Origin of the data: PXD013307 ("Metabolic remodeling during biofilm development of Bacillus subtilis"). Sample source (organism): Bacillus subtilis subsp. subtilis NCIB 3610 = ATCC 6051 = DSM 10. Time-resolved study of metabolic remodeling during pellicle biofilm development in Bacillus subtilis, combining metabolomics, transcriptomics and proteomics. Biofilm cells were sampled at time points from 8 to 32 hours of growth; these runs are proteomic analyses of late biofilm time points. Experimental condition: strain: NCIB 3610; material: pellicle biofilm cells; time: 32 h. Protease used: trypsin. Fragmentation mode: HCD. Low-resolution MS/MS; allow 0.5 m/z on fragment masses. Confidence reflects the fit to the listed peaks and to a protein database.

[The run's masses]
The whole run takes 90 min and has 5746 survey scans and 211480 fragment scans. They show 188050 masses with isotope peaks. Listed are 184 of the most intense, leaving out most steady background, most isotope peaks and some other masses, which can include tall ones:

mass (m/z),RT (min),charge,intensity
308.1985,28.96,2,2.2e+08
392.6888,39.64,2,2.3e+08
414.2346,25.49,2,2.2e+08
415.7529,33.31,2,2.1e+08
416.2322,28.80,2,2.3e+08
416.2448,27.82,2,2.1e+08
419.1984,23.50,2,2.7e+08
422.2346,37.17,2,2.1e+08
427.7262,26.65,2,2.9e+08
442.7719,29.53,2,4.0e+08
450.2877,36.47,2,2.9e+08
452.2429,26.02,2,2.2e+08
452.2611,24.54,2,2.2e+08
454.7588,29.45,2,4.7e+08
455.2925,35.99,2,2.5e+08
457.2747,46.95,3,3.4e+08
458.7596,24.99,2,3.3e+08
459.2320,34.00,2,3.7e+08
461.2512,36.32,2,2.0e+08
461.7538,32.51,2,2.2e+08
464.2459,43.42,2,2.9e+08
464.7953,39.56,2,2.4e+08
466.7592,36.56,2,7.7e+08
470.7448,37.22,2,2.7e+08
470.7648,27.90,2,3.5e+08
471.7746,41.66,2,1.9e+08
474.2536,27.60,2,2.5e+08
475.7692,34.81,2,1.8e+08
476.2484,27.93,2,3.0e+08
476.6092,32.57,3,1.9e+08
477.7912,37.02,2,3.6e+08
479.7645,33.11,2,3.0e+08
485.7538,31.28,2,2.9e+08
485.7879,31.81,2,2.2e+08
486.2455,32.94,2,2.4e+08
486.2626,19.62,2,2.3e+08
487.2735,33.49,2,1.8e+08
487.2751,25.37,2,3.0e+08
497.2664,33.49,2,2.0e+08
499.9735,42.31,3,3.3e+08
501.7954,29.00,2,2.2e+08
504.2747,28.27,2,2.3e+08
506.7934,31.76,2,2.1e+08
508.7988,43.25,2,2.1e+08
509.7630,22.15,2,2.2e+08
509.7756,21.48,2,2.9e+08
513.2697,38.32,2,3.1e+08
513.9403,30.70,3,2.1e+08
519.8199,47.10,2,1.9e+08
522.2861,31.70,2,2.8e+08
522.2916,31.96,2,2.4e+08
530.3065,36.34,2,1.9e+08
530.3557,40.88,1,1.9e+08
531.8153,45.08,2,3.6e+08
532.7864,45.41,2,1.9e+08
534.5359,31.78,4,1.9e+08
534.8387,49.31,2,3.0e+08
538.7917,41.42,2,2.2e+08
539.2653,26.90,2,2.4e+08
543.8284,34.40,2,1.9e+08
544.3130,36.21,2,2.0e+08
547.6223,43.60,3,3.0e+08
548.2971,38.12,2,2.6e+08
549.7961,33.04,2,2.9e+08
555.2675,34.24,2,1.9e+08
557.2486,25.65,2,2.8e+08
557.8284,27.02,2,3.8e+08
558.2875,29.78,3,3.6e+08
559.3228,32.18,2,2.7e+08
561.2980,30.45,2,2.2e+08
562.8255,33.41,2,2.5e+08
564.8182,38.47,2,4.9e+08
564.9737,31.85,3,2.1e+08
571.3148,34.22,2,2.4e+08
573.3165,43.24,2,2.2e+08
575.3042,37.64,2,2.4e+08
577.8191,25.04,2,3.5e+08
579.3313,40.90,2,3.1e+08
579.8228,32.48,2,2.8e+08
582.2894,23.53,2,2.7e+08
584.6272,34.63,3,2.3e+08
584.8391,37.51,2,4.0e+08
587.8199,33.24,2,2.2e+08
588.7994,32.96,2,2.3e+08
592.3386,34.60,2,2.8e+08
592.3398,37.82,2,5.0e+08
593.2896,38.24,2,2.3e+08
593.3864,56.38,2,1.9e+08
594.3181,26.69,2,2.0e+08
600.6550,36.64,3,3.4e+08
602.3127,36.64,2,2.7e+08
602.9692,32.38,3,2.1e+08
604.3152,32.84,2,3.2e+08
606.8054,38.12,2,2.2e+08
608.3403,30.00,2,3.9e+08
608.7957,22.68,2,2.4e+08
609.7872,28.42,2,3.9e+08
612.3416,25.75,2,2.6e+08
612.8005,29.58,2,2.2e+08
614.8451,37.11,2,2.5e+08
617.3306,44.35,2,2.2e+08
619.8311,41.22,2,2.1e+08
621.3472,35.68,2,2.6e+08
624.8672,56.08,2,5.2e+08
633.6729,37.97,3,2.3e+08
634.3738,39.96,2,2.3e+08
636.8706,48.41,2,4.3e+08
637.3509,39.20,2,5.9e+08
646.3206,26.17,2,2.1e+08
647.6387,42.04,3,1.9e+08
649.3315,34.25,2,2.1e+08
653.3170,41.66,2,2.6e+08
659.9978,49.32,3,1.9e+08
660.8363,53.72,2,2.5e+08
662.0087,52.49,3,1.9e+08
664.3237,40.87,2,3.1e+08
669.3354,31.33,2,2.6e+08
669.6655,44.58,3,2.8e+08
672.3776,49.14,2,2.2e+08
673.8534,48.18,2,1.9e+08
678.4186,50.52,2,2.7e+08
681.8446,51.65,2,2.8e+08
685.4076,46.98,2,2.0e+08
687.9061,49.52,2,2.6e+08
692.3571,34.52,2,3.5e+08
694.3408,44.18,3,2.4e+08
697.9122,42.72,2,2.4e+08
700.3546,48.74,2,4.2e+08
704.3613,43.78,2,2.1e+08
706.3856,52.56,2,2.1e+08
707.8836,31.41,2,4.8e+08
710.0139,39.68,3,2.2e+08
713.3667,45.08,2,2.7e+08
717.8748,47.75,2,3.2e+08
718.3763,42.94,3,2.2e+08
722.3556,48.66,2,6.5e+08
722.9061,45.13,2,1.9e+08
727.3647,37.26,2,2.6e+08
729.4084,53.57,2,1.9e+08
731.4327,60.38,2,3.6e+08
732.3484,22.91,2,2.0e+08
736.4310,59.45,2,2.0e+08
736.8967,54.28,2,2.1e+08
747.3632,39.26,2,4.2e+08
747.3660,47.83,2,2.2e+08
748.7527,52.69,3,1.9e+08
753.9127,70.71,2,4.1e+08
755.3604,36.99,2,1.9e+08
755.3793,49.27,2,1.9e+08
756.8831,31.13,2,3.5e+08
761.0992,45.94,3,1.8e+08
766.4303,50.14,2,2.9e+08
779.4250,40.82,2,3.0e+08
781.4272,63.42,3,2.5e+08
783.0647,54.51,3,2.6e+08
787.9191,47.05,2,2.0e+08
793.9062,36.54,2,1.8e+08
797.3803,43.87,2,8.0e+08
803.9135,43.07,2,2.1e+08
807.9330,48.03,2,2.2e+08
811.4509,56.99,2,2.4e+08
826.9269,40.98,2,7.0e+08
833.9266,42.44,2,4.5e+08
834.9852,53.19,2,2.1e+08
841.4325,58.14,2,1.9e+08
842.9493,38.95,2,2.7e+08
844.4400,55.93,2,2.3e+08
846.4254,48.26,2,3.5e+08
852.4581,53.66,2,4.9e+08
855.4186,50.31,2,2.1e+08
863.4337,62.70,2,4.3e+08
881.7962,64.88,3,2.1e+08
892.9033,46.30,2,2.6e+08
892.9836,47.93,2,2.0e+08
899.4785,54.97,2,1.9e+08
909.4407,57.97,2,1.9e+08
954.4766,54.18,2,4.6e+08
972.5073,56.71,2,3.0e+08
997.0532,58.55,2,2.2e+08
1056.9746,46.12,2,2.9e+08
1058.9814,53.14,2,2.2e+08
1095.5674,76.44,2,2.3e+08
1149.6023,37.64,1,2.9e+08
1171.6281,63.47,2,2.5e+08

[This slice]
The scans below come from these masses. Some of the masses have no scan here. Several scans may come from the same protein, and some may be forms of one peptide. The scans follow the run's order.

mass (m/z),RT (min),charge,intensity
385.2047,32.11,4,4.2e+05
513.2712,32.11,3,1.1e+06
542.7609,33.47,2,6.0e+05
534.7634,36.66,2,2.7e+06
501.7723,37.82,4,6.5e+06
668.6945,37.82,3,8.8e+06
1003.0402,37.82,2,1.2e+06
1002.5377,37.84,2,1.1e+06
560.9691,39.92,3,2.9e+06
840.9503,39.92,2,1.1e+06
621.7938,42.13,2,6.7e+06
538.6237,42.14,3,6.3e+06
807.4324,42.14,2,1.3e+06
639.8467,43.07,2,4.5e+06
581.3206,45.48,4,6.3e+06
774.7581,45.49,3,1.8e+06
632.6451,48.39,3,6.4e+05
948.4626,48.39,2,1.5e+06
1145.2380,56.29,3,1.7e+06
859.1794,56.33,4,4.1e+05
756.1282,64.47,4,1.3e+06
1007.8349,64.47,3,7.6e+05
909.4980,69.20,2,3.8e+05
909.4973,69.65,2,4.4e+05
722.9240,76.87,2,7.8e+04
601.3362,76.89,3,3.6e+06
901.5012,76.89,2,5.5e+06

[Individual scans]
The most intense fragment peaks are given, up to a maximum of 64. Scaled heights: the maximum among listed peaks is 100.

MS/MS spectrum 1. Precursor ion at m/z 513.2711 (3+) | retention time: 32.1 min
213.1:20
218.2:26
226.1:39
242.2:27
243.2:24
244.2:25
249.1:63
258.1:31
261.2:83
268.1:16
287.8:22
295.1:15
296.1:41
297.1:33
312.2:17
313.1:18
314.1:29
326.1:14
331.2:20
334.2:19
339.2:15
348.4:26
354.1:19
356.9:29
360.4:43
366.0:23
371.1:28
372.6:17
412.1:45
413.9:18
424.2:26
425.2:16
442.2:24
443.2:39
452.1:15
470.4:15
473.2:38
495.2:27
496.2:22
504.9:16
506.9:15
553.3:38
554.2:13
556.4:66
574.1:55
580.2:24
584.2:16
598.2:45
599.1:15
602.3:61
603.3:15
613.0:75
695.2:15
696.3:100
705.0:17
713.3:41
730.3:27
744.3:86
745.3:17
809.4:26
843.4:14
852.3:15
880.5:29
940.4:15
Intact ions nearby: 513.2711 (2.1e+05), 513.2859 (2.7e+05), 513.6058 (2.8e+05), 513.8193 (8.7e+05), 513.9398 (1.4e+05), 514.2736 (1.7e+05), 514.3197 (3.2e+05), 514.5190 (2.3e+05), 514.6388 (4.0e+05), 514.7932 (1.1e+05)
Peptide: GVKPDTPVGIMMHR (99%)
Assignments: y2 at 312.2; y3 at 443.2; y4 at 574.1; y6 at 744.3; y7 at 843.4; y8 at 940.4; b5++ at 249.1; b6 at 598.2; b7 at 695.2; b7++ at 348.4; b3-NH3 at 268.1; b6-H2O at 580.2; b6 13C at 599.1; y6 13C at 745.3

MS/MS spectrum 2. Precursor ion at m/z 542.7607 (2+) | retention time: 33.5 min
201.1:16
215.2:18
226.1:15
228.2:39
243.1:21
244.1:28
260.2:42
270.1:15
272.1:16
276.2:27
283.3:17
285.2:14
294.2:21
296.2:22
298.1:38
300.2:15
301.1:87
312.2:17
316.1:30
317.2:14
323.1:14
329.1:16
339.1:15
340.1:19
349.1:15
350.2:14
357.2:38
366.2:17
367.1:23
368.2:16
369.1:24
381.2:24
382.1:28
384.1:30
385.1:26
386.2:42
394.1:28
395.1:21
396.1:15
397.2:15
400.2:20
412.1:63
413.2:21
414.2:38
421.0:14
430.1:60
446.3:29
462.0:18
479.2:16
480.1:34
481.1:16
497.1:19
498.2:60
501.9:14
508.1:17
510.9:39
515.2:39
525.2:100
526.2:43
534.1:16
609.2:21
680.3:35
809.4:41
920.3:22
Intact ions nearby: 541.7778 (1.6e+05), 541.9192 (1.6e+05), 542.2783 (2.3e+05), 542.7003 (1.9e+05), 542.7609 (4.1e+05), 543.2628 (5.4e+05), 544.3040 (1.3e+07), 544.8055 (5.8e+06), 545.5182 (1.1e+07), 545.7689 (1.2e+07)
Peptide: M[+15.9949]QEAYWLK (90%)
Assignments: y2 at 260.2; y3 at 446.3; y4 at 609.2; y5 at 680.3; y6 at 809.4; b2 at 276.2; y2-NH3 at 243.1

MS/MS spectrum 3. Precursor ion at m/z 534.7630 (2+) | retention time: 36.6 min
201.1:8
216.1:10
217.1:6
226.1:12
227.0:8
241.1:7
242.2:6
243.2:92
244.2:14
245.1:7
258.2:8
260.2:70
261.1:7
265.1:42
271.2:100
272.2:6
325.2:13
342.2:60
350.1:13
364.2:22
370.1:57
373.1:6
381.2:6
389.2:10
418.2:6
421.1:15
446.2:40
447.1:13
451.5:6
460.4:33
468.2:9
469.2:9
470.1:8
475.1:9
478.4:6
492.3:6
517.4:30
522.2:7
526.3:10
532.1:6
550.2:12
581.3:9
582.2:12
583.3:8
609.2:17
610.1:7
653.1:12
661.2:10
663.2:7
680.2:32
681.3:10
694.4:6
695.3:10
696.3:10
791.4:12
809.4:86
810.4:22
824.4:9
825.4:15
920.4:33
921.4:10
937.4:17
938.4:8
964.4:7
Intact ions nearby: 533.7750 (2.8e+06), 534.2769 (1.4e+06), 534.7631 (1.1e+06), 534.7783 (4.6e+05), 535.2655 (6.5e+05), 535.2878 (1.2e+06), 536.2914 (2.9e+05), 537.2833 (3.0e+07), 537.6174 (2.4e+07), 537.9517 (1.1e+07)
Compared with scan 2, this peptide measures about 16.00 Da lighter. The peaks in common include that scan's y3, y4, y5 and y6.
Peptide: MQEAYWLK (99%)
Assignments: y3 at 446.2; y4 at 609.2; y5 at 680.2; y6 at 809.4; y7 at 937.4; y7++ at 469.2; b3 at 389.2; y5-NH3 at 663.2; y2 or b2 at 260.2; y6-H2O or b6-H2O at 791.4; y3 13C at 447.1; y4 13C at 610.1; y5 13C at 681.3; y6 13C at 810.4; y7 13C at 938.4

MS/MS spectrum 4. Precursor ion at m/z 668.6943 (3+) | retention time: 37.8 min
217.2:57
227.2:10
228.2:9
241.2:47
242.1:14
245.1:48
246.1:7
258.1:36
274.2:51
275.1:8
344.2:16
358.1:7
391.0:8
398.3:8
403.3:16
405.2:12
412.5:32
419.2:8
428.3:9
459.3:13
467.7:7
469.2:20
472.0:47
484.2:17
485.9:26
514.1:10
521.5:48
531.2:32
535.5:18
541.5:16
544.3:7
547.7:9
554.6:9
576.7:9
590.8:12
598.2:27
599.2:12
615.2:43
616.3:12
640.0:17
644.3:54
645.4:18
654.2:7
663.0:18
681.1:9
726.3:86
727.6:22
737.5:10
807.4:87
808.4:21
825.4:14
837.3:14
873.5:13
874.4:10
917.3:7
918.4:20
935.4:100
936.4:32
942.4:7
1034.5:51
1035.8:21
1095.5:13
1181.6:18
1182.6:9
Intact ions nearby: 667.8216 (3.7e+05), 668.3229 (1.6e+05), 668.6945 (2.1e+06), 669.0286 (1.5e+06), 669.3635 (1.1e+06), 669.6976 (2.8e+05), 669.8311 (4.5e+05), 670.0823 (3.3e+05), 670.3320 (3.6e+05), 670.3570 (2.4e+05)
Peptide: TRPEGGKPFVQYLQEVR (99%)
Assignments: y2 at 274.2; y3 at 403.3; y4 at 531.2; y5 at 644.3; y6 at 807.4; y7 at 935.4; y8 at 1034.5; y9 at 1181.6; y10++ at 640.0; y14++ at 825.4; b2 at 258.1; b4 at 484.2; b6 at 598.2; b7 at 726.3; b8++ at 412.5; b9++ at 485.9; b10++ at 535.5; b12++ at 681.1; b13++ at 737.5; y7-H2O at 917.3; y7-NH3 at 918.4; parent-H2O+++ at 663.0; y5 13C at 645.4; y6 13C at 808.4; y7 13C at 936.4; y9 13C at 1182.6

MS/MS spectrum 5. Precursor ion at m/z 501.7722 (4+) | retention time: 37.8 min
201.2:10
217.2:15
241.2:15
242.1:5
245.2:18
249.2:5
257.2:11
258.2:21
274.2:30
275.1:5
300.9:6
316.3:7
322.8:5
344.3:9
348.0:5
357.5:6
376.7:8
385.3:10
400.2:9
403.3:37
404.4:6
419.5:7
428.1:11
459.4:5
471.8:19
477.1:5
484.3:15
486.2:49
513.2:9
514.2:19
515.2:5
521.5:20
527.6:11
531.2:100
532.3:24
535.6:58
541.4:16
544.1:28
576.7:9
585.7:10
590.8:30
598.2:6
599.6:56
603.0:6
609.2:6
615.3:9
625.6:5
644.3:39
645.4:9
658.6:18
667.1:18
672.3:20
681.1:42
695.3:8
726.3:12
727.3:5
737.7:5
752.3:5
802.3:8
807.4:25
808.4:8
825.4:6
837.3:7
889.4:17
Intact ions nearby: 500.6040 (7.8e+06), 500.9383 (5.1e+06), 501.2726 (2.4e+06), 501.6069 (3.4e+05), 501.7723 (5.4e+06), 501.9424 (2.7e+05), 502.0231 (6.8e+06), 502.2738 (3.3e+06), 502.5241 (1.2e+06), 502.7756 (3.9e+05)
Same neutral mass as scan 4, in a different charge state and at about the same time. The peaks in common include scan 4's b10++, b12++, y2, y3, y4, y5, y6 and y14++.
Peptide: TRPEGGKPFVQYLQEVR (99%)
Assignments: y2 at 274.2; y3 at 403.3; y4 at 531.2; y5 at 644.3; y5++ at 322.8; y6 at 807.4; y14++ at 825.4; b2 at 258.2; b4 at 484.3; b5 at 541.4; b6 at 598.2; b7 at 726.3; b9++ at 486.2; b10++ at 535.6; b11++ at 599.6; b11+++ at 400.2; b12++ at 681.1; y4-NH3 at 514.2; b2-NH3 at 241.2; y4-H2O or a5 at 513.2; y4-NH3 13C at 515.2; y4 13C at 532.3; y5 13C at 645.4; b7 13C at 727.3; y6 13C at 808.4

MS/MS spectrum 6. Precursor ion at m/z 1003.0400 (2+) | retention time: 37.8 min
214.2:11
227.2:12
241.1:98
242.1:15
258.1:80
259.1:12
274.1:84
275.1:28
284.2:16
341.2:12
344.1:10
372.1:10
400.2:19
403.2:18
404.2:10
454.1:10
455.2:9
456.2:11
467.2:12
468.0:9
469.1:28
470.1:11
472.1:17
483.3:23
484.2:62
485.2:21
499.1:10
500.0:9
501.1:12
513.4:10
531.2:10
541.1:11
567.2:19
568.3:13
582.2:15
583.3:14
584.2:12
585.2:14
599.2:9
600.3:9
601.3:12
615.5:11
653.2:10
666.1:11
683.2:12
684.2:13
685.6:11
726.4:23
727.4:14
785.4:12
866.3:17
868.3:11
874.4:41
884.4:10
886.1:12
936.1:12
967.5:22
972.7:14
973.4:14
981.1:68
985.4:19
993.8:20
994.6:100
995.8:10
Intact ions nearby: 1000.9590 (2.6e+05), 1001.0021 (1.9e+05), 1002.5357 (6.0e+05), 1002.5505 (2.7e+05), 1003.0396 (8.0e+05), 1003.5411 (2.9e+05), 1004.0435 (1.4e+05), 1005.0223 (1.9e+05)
Peptide: TRPEGGKPFVQYLQEVR isolated at M+1 (98%)
Assignments: y2 at 274.1; y3 at 403.2; y4 at 531.2; y15++ at 874.4; b2 at 258.1; b4 at 484.2; b5 at 541.1; b7 at 726.4; b2-NH3 at 241.1; b4-NH3 at 467.2; a4 at 456.2; b4 13C at 485.2; b7 13C at 727.4

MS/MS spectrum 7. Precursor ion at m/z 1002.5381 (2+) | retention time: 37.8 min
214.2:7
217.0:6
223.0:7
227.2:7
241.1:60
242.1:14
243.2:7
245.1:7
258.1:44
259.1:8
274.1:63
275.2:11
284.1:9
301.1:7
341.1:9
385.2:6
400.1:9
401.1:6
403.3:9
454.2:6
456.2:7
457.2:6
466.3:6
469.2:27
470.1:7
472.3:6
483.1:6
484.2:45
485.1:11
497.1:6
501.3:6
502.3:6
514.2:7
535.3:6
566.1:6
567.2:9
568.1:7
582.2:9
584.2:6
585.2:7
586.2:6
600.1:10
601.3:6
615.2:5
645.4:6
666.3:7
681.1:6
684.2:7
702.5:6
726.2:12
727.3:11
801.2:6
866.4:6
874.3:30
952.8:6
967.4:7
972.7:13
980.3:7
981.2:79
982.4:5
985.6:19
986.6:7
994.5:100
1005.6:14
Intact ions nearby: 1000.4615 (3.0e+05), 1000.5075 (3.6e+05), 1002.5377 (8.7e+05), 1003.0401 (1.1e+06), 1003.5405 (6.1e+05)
Same neutral mass as scan 4, in a different charge state and at about the same time. Shared peaks include that scan's b2, b4, b7 and y2.
Peptide: TRPEGGKPFVQYLQEVR (90%)
Assignments: y2 at 274.1; y15++ at 874.3; b2 at 258.1; b4 at 484.2; b7 at 726.2; y3-H2O at 385.2; y4-NH3 at 514.2; y9-H2O++ at 582.2; b2-NH3 at 241.1; b4-H2O at 466.3; a4 at 456.2; y3 or b8-H2O++ at 403.3; parent-NH3++ at 994.5; b4 13C at 485.1

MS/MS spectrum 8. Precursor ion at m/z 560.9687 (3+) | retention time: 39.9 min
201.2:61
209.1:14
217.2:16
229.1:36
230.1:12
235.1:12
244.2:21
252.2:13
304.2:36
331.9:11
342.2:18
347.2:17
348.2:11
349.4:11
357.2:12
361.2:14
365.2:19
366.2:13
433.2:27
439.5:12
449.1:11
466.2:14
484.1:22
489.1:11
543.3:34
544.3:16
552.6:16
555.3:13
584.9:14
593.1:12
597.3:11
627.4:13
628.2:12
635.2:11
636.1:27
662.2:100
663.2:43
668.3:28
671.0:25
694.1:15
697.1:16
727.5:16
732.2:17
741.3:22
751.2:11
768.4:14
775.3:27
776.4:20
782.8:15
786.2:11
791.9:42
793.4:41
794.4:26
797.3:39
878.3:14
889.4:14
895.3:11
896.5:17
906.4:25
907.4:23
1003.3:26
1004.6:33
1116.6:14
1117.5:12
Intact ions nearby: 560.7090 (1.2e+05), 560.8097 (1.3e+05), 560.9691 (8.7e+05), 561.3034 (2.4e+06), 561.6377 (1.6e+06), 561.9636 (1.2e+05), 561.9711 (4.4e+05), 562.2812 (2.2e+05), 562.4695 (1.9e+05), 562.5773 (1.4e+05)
Peptide: VTLNHIDILTQEER (99%)
Assignments: y2 at 304.2; y3 at 433.2; y3++ at 217.2; y5 at 662.2; y6 at 775.3; y8 at 1003.3; y9 at 1116.6; y10++ at 627.4; y12++ at 741.3; y13++ at 791.9; b2 at 201.2; b7 at 793.4; b8 at 906.4; y5 13C at 663.2; b7 13C at 794.4

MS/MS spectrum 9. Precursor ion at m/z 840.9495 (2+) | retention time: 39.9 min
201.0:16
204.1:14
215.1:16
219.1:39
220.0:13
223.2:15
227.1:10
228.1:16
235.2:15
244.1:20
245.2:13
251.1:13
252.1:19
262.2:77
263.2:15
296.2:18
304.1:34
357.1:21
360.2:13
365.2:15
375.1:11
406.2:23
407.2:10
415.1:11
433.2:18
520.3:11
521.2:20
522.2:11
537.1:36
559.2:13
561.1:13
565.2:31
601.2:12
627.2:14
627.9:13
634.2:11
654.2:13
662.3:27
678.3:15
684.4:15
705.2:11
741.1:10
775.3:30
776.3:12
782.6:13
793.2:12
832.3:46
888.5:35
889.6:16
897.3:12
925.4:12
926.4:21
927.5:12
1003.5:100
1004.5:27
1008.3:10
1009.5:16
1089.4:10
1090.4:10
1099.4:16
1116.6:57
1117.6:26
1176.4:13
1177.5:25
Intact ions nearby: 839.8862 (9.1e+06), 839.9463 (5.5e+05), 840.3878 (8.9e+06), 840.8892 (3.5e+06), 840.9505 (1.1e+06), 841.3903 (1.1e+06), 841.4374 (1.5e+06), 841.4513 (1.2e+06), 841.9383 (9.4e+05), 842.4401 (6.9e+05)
The same neutral mass as scan 8, in a different charge state and at about the same time. Shared peaks include that scan's b2, y2, y3, y5, y8 and y9.
Peptide: VTLNHIDILTQEER (99%)
Assignments: y2 at 304.1; y3 at 433.2; y5 at 662.3; y7 at 888.5; y8 at 1003.5; y9 at 1116.6; y11++ at 684.4; b2 at 201.0; b5 at 565.2; b6 at 678.3; y3-H2O at 415.1; b3-H2O at 296.2; parent-H2O++ at 832.3; y7 13C at 889.6; y8 13C at 1004.5; y9 13C at 1117.6

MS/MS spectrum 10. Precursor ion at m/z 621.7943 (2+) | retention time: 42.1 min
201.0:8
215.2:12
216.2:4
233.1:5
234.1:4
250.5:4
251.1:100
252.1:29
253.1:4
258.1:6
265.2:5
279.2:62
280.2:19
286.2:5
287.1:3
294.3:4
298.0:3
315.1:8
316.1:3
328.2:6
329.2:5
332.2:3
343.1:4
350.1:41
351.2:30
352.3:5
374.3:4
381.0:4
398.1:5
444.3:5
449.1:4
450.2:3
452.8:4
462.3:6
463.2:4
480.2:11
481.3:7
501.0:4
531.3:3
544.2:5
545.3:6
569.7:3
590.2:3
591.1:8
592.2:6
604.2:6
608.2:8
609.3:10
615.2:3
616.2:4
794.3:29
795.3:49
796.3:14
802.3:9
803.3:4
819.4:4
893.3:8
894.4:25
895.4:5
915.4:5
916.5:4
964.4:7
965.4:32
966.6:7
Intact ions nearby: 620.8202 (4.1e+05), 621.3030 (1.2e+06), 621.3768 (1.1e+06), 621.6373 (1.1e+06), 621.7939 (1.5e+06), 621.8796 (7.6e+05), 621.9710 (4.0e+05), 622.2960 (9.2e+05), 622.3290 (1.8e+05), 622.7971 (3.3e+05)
Peptide: DYAVWQEGFK (99%)
Assignments: y3 at 351.2; y4 at 480.2; y5 at 608.2; y6 at 794.3; y7 at 893.3; y8 at 964.4; b2 at 279.2; b3 at 350.1; b4 at 449.1; y5-H2O at 590.2; a2 at 251.1; y3 13C at 352.3

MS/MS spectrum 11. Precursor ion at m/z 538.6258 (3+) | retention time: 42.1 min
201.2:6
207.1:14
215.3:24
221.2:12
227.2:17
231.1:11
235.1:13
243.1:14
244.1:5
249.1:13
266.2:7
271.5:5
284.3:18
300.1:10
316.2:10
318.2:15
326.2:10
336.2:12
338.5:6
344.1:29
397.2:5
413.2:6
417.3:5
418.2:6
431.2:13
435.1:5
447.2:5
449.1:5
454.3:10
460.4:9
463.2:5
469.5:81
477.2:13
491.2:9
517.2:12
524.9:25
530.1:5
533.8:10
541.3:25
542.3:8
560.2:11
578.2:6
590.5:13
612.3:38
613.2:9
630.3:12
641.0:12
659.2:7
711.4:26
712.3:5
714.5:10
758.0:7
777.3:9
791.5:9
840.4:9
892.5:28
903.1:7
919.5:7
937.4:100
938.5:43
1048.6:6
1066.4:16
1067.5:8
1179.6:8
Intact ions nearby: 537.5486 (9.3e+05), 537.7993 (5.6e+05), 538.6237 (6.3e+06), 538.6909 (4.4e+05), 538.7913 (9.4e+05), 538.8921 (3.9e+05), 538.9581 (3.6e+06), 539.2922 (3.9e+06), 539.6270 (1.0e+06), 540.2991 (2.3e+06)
Peptide: VSFTLEPEVASGLHK (99%)
Assignments: y3 at 397.2; y4 at 454.3; y5 at 541.3; y6 at 612.3; y7 at 711.4; y8 at 840.4; y9 at 937.4; y9++ at 469.5; y10 at 1066.4; y10++ at 533.8; y11 at 1179.6; y11++ at 590.5; y12++ at 641.0; y13++ at 714.5; y14++ at 758.0; b4 at 435.1; y2-H2O at 266.2; y9-H2O at 919.5; y10-H2O at 1048.6; y10-H2O++ at 524.9; b3-H2O at 316.2; b4-H2O at 417.3; b6-H2O at 659.2; y5 13C at 542.3; y6 13C at 613.2; y7 13C at 712.3; y9 13C at 938.5; y10 13C at 1067.5

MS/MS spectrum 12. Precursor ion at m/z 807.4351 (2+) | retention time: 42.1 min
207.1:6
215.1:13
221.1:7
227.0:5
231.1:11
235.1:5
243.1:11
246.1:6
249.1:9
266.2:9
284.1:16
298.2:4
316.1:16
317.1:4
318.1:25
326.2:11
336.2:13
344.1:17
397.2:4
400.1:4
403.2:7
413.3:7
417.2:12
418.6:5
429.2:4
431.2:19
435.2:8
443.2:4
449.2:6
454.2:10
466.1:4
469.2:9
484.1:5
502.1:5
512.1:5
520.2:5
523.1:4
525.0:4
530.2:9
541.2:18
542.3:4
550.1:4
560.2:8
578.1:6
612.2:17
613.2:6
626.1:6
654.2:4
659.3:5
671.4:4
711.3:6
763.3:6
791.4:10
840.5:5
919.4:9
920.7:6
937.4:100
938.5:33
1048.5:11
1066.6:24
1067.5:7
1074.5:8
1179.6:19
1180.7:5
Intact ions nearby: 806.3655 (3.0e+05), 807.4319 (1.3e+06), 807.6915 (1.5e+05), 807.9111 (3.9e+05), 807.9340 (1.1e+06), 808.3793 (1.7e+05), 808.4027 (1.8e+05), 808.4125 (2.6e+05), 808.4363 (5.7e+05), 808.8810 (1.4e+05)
The same neutral mass as scan 11, in a different charge state and at about the same time. Recurring here: that scan's y5, y6, y7, y8, y9, y9++, y10 and y11.
Peptide: VSFTLEPEVASGLHK (99%)
Assignments: y2 at 284.1; y3 at 397.2; y4 at 454.2; y5 at 541.2; y6 at 612.2; y7 at 711.3; y8 at 840.5; y9 at 937.4; y9++ at 469.2; y10 at 1066.6; y11 at 1179.6; b4 at 435.2; y2-H2O at 266.2; y9-H2O at 919.4; y10-H2O at 1048.5; b3-H2O at 316.1; b4-H2O at 417.2; b5-H2O at 530.2; b6-H2O at 659.3; a5 at 520.2; y5 13C at 542.3; y6 13C at 613.2; y9 13C at 938.5; y10 13C at 1067.5; y11 13C at 1180.7

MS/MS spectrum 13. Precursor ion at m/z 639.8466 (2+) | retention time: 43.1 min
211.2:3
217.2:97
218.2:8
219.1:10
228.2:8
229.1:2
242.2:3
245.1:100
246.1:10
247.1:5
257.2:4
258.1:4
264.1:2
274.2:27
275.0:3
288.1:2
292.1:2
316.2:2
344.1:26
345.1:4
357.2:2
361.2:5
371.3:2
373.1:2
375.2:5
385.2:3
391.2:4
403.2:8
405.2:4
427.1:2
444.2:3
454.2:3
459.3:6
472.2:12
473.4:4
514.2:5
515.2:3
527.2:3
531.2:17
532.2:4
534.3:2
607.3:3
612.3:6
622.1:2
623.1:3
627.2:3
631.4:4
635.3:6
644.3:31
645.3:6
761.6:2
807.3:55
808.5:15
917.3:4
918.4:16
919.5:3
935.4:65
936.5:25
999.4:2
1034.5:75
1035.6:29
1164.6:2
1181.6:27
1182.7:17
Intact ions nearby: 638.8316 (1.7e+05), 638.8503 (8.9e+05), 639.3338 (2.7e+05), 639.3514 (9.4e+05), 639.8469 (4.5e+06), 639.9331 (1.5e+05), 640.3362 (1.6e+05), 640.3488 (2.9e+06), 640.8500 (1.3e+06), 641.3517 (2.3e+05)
Compared with scan 5, this peptide measures about 725.38 Da lighter. Recurring here: that scan's y2, y3, y4, y5 and y6.
Peptide: PFVQYLQEVR (99%)
Assignments: y2 at 274.2; y3 at 403.2; y4 at 531.2; y5 at 644.3; y6 at 807.3; y7 at 935.4; y8 at 1034.5; y9 at 1181.6; b2 at 245.1; b3 at 344.1; b4 at 472.2; b5 at 635.3; y2-NH3 at 257.2; y3-H2O at 385.2; y4-NH3 at 514.2; y7-NH3 at 918.4; y9-NH3 at 1164.6; b4-H2O at 454.2; a2 at 217.2; a3 at 316.2; a4 at 444.2; a5 at 607.3; y4 13C at 532.2; y5 13C at 645.3; y6 13C at 808.5; y7-NH3 13C at 919.5; y7 13C at 936.5; y8 13C at 1035.6; y9 13C at 1182.7

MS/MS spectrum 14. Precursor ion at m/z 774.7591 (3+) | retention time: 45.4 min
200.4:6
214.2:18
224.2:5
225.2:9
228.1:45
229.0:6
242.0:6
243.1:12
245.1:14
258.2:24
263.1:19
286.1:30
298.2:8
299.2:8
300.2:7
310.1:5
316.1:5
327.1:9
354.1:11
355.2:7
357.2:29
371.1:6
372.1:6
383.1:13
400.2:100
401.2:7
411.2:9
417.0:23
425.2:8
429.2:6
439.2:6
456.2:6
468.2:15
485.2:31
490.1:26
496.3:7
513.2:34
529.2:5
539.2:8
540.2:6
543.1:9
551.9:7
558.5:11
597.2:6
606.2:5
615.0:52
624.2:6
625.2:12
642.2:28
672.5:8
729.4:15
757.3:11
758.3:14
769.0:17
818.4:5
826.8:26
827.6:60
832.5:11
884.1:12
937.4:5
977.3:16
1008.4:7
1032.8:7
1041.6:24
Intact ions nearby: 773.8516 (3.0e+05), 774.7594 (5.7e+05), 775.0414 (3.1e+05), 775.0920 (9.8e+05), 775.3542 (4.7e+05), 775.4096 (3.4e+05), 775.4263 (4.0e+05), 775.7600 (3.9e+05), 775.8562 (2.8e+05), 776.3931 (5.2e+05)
Peptide: QLEGELPVLDLPADHARPPVR (99%)
Assignments: y4 at 468.2; y5 at 624.2; y7 at 832.5; y7++ at 417.0; y10++ at 558.5; y11++ at 615.0; y12++ at 672.5; y13++ at 729.4; y15++ at 826.8; y15+++ at 551.9; y19++ at 1041.6; b2 at 242.0; b2-H2O at 224.2; b2-NH3 at 225.2; b4-NH3 at 411.2; a2 at 214.2; a4 at 400.2; b3-NH3 or y3-NH3 at 354.1; parent-H2O+++ at 769.0

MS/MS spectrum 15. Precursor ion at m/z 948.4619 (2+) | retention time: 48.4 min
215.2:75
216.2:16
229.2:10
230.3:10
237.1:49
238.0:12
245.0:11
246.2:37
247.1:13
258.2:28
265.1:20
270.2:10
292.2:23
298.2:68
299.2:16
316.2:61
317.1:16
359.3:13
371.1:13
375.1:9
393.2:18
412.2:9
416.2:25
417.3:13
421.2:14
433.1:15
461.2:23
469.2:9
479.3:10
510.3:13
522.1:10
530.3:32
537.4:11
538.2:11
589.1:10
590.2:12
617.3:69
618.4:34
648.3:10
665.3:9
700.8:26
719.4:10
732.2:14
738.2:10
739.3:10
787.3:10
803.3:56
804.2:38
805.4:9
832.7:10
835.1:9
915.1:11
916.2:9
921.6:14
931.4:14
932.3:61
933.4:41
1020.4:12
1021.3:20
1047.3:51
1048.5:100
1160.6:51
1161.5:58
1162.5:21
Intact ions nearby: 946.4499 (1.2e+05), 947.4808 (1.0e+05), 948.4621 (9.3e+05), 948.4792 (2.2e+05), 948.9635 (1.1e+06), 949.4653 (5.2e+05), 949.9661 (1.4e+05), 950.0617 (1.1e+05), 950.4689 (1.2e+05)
Peptide: TLTYQELDEWSNGIAR (99%)
Assignments: y2 at 246.2; y3 at 359.3; y4 at 416.2; y5 at 530.3; y6 at 617.3; y7 at 803.3; y8 at 932.3; y9 at 1047.3; y10 at 1160.6; b2 at 215.2; b3 at 316.2; b4 at 479.3; b3-H2O at 298.2; b4-H2O at 461.2; b5-NH3 at 590.2; b6-NH3 at 719.4; y6 13C at 618.4; y8 13C at 933.4

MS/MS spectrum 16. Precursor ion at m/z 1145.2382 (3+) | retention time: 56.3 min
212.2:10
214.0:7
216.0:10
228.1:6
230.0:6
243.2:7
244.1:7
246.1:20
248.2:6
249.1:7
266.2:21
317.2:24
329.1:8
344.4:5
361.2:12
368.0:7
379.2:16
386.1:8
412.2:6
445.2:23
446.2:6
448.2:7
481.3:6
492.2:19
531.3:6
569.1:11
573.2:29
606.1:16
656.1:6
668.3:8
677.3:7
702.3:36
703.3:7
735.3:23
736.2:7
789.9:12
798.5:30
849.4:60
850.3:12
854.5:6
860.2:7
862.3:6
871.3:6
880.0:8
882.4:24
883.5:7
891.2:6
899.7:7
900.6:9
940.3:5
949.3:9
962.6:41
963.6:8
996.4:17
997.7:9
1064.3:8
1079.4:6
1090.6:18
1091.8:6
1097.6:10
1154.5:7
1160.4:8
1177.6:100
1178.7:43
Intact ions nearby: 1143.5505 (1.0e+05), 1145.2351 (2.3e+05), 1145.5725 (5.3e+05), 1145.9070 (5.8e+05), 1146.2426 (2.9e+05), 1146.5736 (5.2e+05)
Peptide: HQLLNEFNTGQANQYGVQTISQLFEQQAAR (99%)
Assignments: y2 at 246.1; y3 at 317.2; y4 at 445.2; y5 at 573.2; y6 at 702.3; y7 at 849.4; y8 at 962.6; y9 at 1090.6; y10 at 1177.6; b2 at 266.2; b3 at 379.2; b4 at 492.2; b6 at 735.3; b7 at 882.4; b8 at 996.4; b9 at 1097.6; b10 at 1154.5; b12++ at 677.3; b14++ at 798.5; b15++ at 880.0; y2-H2O at 228.1; b2-NH3 at 249.1; b3-H2O at 361.2; y4 13C at 446.2; y6 13C at 703.3; b6 13C at 736.2; y7 13C at 850.3; b7 13C at 883.5; y8 13C at 963.6; y9 13C at 1091.8; y10 13C at 1178.7

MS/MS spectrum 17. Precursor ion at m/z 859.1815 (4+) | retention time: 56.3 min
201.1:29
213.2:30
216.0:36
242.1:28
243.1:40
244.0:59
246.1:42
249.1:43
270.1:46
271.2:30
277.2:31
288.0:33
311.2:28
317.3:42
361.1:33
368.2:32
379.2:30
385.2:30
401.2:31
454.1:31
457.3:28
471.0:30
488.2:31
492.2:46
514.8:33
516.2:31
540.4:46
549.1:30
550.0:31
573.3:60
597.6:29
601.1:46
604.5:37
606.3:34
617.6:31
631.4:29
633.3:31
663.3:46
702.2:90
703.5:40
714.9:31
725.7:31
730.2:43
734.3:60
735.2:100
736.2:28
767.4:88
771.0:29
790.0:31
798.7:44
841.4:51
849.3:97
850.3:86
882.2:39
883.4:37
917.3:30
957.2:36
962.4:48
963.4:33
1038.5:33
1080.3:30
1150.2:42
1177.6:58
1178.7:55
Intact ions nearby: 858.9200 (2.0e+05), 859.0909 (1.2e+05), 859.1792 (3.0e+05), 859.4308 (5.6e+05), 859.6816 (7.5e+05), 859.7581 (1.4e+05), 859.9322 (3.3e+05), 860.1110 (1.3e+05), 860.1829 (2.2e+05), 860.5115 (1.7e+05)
Same neutral mass as scan 16, in a different charge state and at about the same time. The peaks in common include that scan's b4, y2, y3, y5, y6, y7, y8 and y10.
Peptide: HQLLNEFNTGQANQYGVQTISQLFEQQAAR (99%)
Assignments: y2 at 246.1; y3 at 317.3; y5 at 573.3; y6 at 702.2; y7 at 849.3; y8 at 962.4; y10 at 1177.6; b3 at 379.2; b4 at 492.2; b5 at 606.3; b6++ at 368.2; b9++ at 549.1; b13++ at 734.3; y8 13C at 963.4

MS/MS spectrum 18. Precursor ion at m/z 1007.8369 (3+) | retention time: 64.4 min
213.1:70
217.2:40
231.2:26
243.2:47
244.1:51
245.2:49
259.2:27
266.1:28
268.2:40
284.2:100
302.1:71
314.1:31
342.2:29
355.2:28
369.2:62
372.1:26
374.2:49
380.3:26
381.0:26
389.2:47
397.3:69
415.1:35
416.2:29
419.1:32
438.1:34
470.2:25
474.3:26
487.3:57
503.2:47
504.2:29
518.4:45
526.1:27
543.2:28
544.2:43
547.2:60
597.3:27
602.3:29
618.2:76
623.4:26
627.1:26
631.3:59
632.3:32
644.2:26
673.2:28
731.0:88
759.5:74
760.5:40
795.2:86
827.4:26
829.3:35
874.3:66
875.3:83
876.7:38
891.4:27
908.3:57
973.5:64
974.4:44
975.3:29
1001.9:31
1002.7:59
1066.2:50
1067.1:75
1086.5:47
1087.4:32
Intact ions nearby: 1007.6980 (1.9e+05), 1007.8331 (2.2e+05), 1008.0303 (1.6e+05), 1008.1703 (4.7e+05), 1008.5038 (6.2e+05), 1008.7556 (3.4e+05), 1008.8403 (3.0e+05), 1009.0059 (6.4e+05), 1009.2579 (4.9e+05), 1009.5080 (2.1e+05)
Peptide: ETALEAFEHQNYPFEELVDKLELTR (99%)
Assignments: y3 at 389.2; y5 at 631.3; y6 at 759.5; y6++ at 380.3; y7 at 874.3; y8 at 973.5; y9 at 1086.5; y13++ at 795.2; y14++ at 876.7; y17++ at 1066.2; b3 at 302.1; b4 at 415.1; b5 at 544.2; b8 at 891.4; y3-NH3 at 372.1; b5-H2O at 526.1; parent-H2O+++ at 1001.9; y5 13C at 632.3; y6 13C at 760.5; y8 13C at 974.4; y9 13C at 1087.4

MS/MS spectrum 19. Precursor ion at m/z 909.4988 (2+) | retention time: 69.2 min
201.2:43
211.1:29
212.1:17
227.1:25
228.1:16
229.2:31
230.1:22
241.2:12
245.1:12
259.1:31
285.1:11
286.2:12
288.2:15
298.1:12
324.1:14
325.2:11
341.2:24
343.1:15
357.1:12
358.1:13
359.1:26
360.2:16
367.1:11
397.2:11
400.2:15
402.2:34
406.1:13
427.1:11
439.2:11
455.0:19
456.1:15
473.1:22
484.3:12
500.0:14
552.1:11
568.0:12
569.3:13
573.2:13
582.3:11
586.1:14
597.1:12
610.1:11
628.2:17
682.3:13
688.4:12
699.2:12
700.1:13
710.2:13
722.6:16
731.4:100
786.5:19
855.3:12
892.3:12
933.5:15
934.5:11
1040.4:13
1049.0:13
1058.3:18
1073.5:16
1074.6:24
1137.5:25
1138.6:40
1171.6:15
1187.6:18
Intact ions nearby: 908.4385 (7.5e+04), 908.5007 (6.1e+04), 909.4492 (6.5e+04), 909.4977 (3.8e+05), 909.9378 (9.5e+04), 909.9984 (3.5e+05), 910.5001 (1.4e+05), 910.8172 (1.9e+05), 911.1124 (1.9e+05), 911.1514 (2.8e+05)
Peptide: DLEPILGM[+15.9949]FVNTLALR (80%); else DLEPIIGM[+15.9949]FVNTLAIR (20%)
The I/L forms fit the peaks equally well.
Assignments (best match): y2 at 288.2; y3 at 359.1; y5 at 573.2; y7 at 786.5; y8 at 933.5; y10 at 1137.5; y10++ at 569.3; y13++ at 731.4; b2 at 229.2; b3 at 358.1; b4 at 455.0; y3-H2O at 341.2; b2-H2O at 211.1; a2 at 201.2; a4 at 427.1; y8 13C at 934.5

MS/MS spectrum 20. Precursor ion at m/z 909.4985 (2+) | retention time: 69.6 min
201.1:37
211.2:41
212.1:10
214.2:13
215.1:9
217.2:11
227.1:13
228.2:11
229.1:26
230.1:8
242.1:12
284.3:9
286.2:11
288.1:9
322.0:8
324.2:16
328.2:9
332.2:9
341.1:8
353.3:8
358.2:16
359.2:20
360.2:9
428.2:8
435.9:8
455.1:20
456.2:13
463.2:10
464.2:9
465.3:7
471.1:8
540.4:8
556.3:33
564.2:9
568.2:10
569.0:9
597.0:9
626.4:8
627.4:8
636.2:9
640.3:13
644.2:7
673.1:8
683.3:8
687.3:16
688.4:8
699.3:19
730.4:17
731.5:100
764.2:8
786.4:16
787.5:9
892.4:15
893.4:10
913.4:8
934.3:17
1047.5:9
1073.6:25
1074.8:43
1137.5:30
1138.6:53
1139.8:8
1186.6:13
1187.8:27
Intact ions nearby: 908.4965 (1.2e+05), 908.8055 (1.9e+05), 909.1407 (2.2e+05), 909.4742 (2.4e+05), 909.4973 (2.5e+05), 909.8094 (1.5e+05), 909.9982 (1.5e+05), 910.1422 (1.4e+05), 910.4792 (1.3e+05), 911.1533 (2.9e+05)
Peptide: DLEPILGM[+15.9949]FVNTLALR (80%); else DLEPIIGM[+15.9949]FVNTLAIR (20%)
The I/L forms fit the peaks equally well.
Assignments (best match): y2 at 288.1; y3 at 359.2; y6 at 687.3; y7 at 786.4; y10 at 1137.5; b2 at 229.1; b3 at 358.2; b4 at 455.1; b5 at 568.2; y5-NH3 at 556.3; b2-H2O at 211.2; a2 at 201.1; y3-H2O or b3-NH3 at 341.1; y6 13C at 688.4; y7 13C at 787.5

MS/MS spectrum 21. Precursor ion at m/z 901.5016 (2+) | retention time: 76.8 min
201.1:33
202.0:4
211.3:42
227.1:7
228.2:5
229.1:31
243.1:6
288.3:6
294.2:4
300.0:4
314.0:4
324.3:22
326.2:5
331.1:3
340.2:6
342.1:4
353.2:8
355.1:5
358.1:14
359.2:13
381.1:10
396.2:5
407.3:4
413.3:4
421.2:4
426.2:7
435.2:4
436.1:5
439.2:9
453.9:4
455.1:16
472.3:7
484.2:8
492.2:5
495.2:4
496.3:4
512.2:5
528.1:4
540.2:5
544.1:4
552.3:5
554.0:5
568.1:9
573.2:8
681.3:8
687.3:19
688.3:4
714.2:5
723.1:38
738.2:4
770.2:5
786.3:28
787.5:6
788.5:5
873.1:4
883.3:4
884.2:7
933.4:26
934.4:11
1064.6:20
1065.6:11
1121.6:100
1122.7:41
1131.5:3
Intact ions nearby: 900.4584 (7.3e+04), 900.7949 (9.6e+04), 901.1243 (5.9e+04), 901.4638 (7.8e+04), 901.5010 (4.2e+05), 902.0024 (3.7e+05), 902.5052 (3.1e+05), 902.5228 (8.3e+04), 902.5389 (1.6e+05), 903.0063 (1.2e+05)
Peptide: DLEPILGMFVNTLALR (80%); else DLEPIIGMFVNTLAIR (20%)
The I/L forms fit the peaks equally well.
Assignments (best match): y2 at 288.3; y4 at 472.3; y5 at 573.2; y6 at 687.3; y7 at 786.3; y8 at 933.4; y9 at 1064.6; y10 at 1121.6; y13++ at 723.1; b2 at 229.1; b3 at 358.1; b4 at 455.1; b5 at 568.1; b6 at 681.3; y3-NH3 at 342.1; b3-H2O at 340.2; a2 at 201.1; a5 at 540.2; y6 13C at 688.3; y8 13C at 934.4; y9 13C at 1065.6; y10 13C at 1122.7

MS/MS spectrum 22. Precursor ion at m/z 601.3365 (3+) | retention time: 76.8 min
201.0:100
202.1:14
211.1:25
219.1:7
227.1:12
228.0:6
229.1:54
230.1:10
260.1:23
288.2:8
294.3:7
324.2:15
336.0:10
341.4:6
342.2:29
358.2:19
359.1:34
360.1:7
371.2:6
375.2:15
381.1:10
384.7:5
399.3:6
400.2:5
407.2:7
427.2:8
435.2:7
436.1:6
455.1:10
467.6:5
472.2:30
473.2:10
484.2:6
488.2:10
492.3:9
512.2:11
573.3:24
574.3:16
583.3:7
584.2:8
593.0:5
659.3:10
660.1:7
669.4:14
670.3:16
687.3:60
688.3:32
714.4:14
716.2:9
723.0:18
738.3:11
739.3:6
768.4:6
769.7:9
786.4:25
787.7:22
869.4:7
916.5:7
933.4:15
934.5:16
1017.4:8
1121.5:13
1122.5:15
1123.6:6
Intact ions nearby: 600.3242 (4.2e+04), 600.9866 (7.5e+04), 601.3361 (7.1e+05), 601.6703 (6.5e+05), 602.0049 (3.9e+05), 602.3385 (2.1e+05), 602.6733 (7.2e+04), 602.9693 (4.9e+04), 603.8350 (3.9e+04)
Peptide: DLEPILGMFVNTLALR (80%); else DLEPIIGMFVNTLAIR (20%)
The I/L forms fit the peaks equally well.
Assignments (best match): y2 at 288.2; y3 at 359.1; y4 at 472.2; y5 at 573.3; y6 at 687.3; y7 at 786.4; y8 at 933.4; y10 at 1121.5; y13++ at 723.0; b2 at 229.1; b3 at 358.2; b4 at 455.1; b7 at 738.3; b8 at 869.4; b8++ at 435.2; y3-NH3 at 342.2; y6-H2O at 669.4; y6-NH3 at 670.3; y7-H2O at 768.4; y8-NH3 at 916.5; a2 at 201.0; y3 13C at 360.1; y4 13C at 473.2; y6 13C at 688.3; b7 13C at 739.3

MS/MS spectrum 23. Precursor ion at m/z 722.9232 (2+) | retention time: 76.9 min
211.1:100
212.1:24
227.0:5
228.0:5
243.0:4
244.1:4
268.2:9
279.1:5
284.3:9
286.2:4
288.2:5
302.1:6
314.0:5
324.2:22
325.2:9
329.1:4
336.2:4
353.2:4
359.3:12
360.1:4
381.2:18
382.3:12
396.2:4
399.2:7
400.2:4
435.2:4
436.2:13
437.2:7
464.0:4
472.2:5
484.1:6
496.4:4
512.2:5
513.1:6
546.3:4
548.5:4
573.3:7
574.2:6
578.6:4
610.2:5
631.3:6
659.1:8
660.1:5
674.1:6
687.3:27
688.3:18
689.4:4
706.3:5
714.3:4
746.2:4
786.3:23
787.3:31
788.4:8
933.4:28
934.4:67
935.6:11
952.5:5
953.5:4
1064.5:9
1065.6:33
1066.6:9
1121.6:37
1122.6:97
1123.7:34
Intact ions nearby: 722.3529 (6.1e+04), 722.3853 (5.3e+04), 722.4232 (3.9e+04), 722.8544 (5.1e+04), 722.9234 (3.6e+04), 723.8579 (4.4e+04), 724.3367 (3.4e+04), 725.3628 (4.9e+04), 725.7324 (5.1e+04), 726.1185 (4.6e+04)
Peptide: PILGMFVNTLALR (98%)
Assignments: y2 at 288.2; y3 at 359.3; y4 at 472.2; y5 at 573.3; y6 at 687.3; y7 at 786.3; y8 at 933.4; y9 at 1064.5; y10 at 1121.6; b2 at 211.1; b3 at 324.2; b4 at 381.2; b5 at 512.2; a4 at 353.2; a5 at 484.1; a6 at 631.3

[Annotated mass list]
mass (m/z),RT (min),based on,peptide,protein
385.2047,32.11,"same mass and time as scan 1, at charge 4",GVKPDTPVGIMMHR,ppsD
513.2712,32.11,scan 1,GVKPDTPVGIMMHR,ppsD
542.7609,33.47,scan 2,M[+15.9949]QEAYWLK,ppsD
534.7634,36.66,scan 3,MQEAYWLK,ppsD
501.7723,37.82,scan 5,TRPEGGKPFVQYLQEVR,ppsD (or a close relative)
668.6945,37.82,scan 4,TRPEGGKPFVQYLQEVR,ppsD (or a close relative)
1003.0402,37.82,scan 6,TRPEGGKPFVQYLQEVR isolated at M+1,ppsD (or a close relative)
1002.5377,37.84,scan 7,TRPEGGKPFVQYLQEVR,ppsD (or a close relative)
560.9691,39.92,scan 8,VTLNHIDILTQEER,ppsD
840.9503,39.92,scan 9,VTLNHIDILTQEER,ppsD
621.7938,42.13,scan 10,DYAVWQEGFK,ppsD (or a close relative)
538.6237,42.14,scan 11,VSFTLEPEVASGLHK,ppsD
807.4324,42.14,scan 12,VSFTLEPEVASGLHK,ppsD
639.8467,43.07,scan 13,PFVQYLQEVR,ppsD (or a close relative)
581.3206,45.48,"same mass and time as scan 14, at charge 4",QLEGELPVLDLPADHARPPVR,ppsD (or a close relative)
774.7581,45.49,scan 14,QLEGELPVLDLPADHARPPVR,ppsD (or a close relative)
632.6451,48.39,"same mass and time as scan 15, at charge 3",TLTYQELDEWSNGIAR,ppsD
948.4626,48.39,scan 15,TLTYQELDEWSNGIAR,ppsD
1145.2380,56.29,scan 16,HQLLNEFNTGQANQYGVQTISQLFEQQAAR,ppsD
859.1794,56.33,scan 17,HQLLNEFNTGQANQYGVQTISQLFEQQAAR,ppsD
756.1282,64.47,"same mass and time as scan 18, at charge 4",ETALEAFEHQNYPFEELVDKLELTR,ppsD
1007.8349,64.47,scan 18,ETALEAFEHQNYPFEELVDKLELTR,ppsD
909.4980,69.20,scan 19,DLEPILGM[+15.9949]FVNTLALR (I or L uncertain),ppsD (or a close relative)
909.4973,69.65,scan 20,DLEPILGM[+15.9949]FVNTLALR (I or L uncertain),ppsD (or a close relative)
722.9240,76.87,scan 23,PILGMFVNTLALR,ppsD (or a close relative)
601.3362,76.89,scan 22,DLEPILGMFVNTLALR (I or L uncertain),ppsD (or a close relative)
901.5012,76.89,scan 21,DLEPILGMFVNTLALR (I or L uncertain),ppsD (or a close relative)

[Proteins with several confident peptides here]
- Scans 1, 2, 3, 4, 5, 6, 7, 8, 9, 10, 11, 12, 13, 14, 15, 16, 17, 18, 19, 20, 21, 22 and 23: 13 peptides of Plipastatin synthase subunit D (ppsD, P94459). These scans cover residues 2247-2256, 2263-2291, 2298-2312, 2355-2412, 2502-2545, 2558-2573 and 2579-2592 of its 3603 residues. 6 of the peptides could also come from a close relative.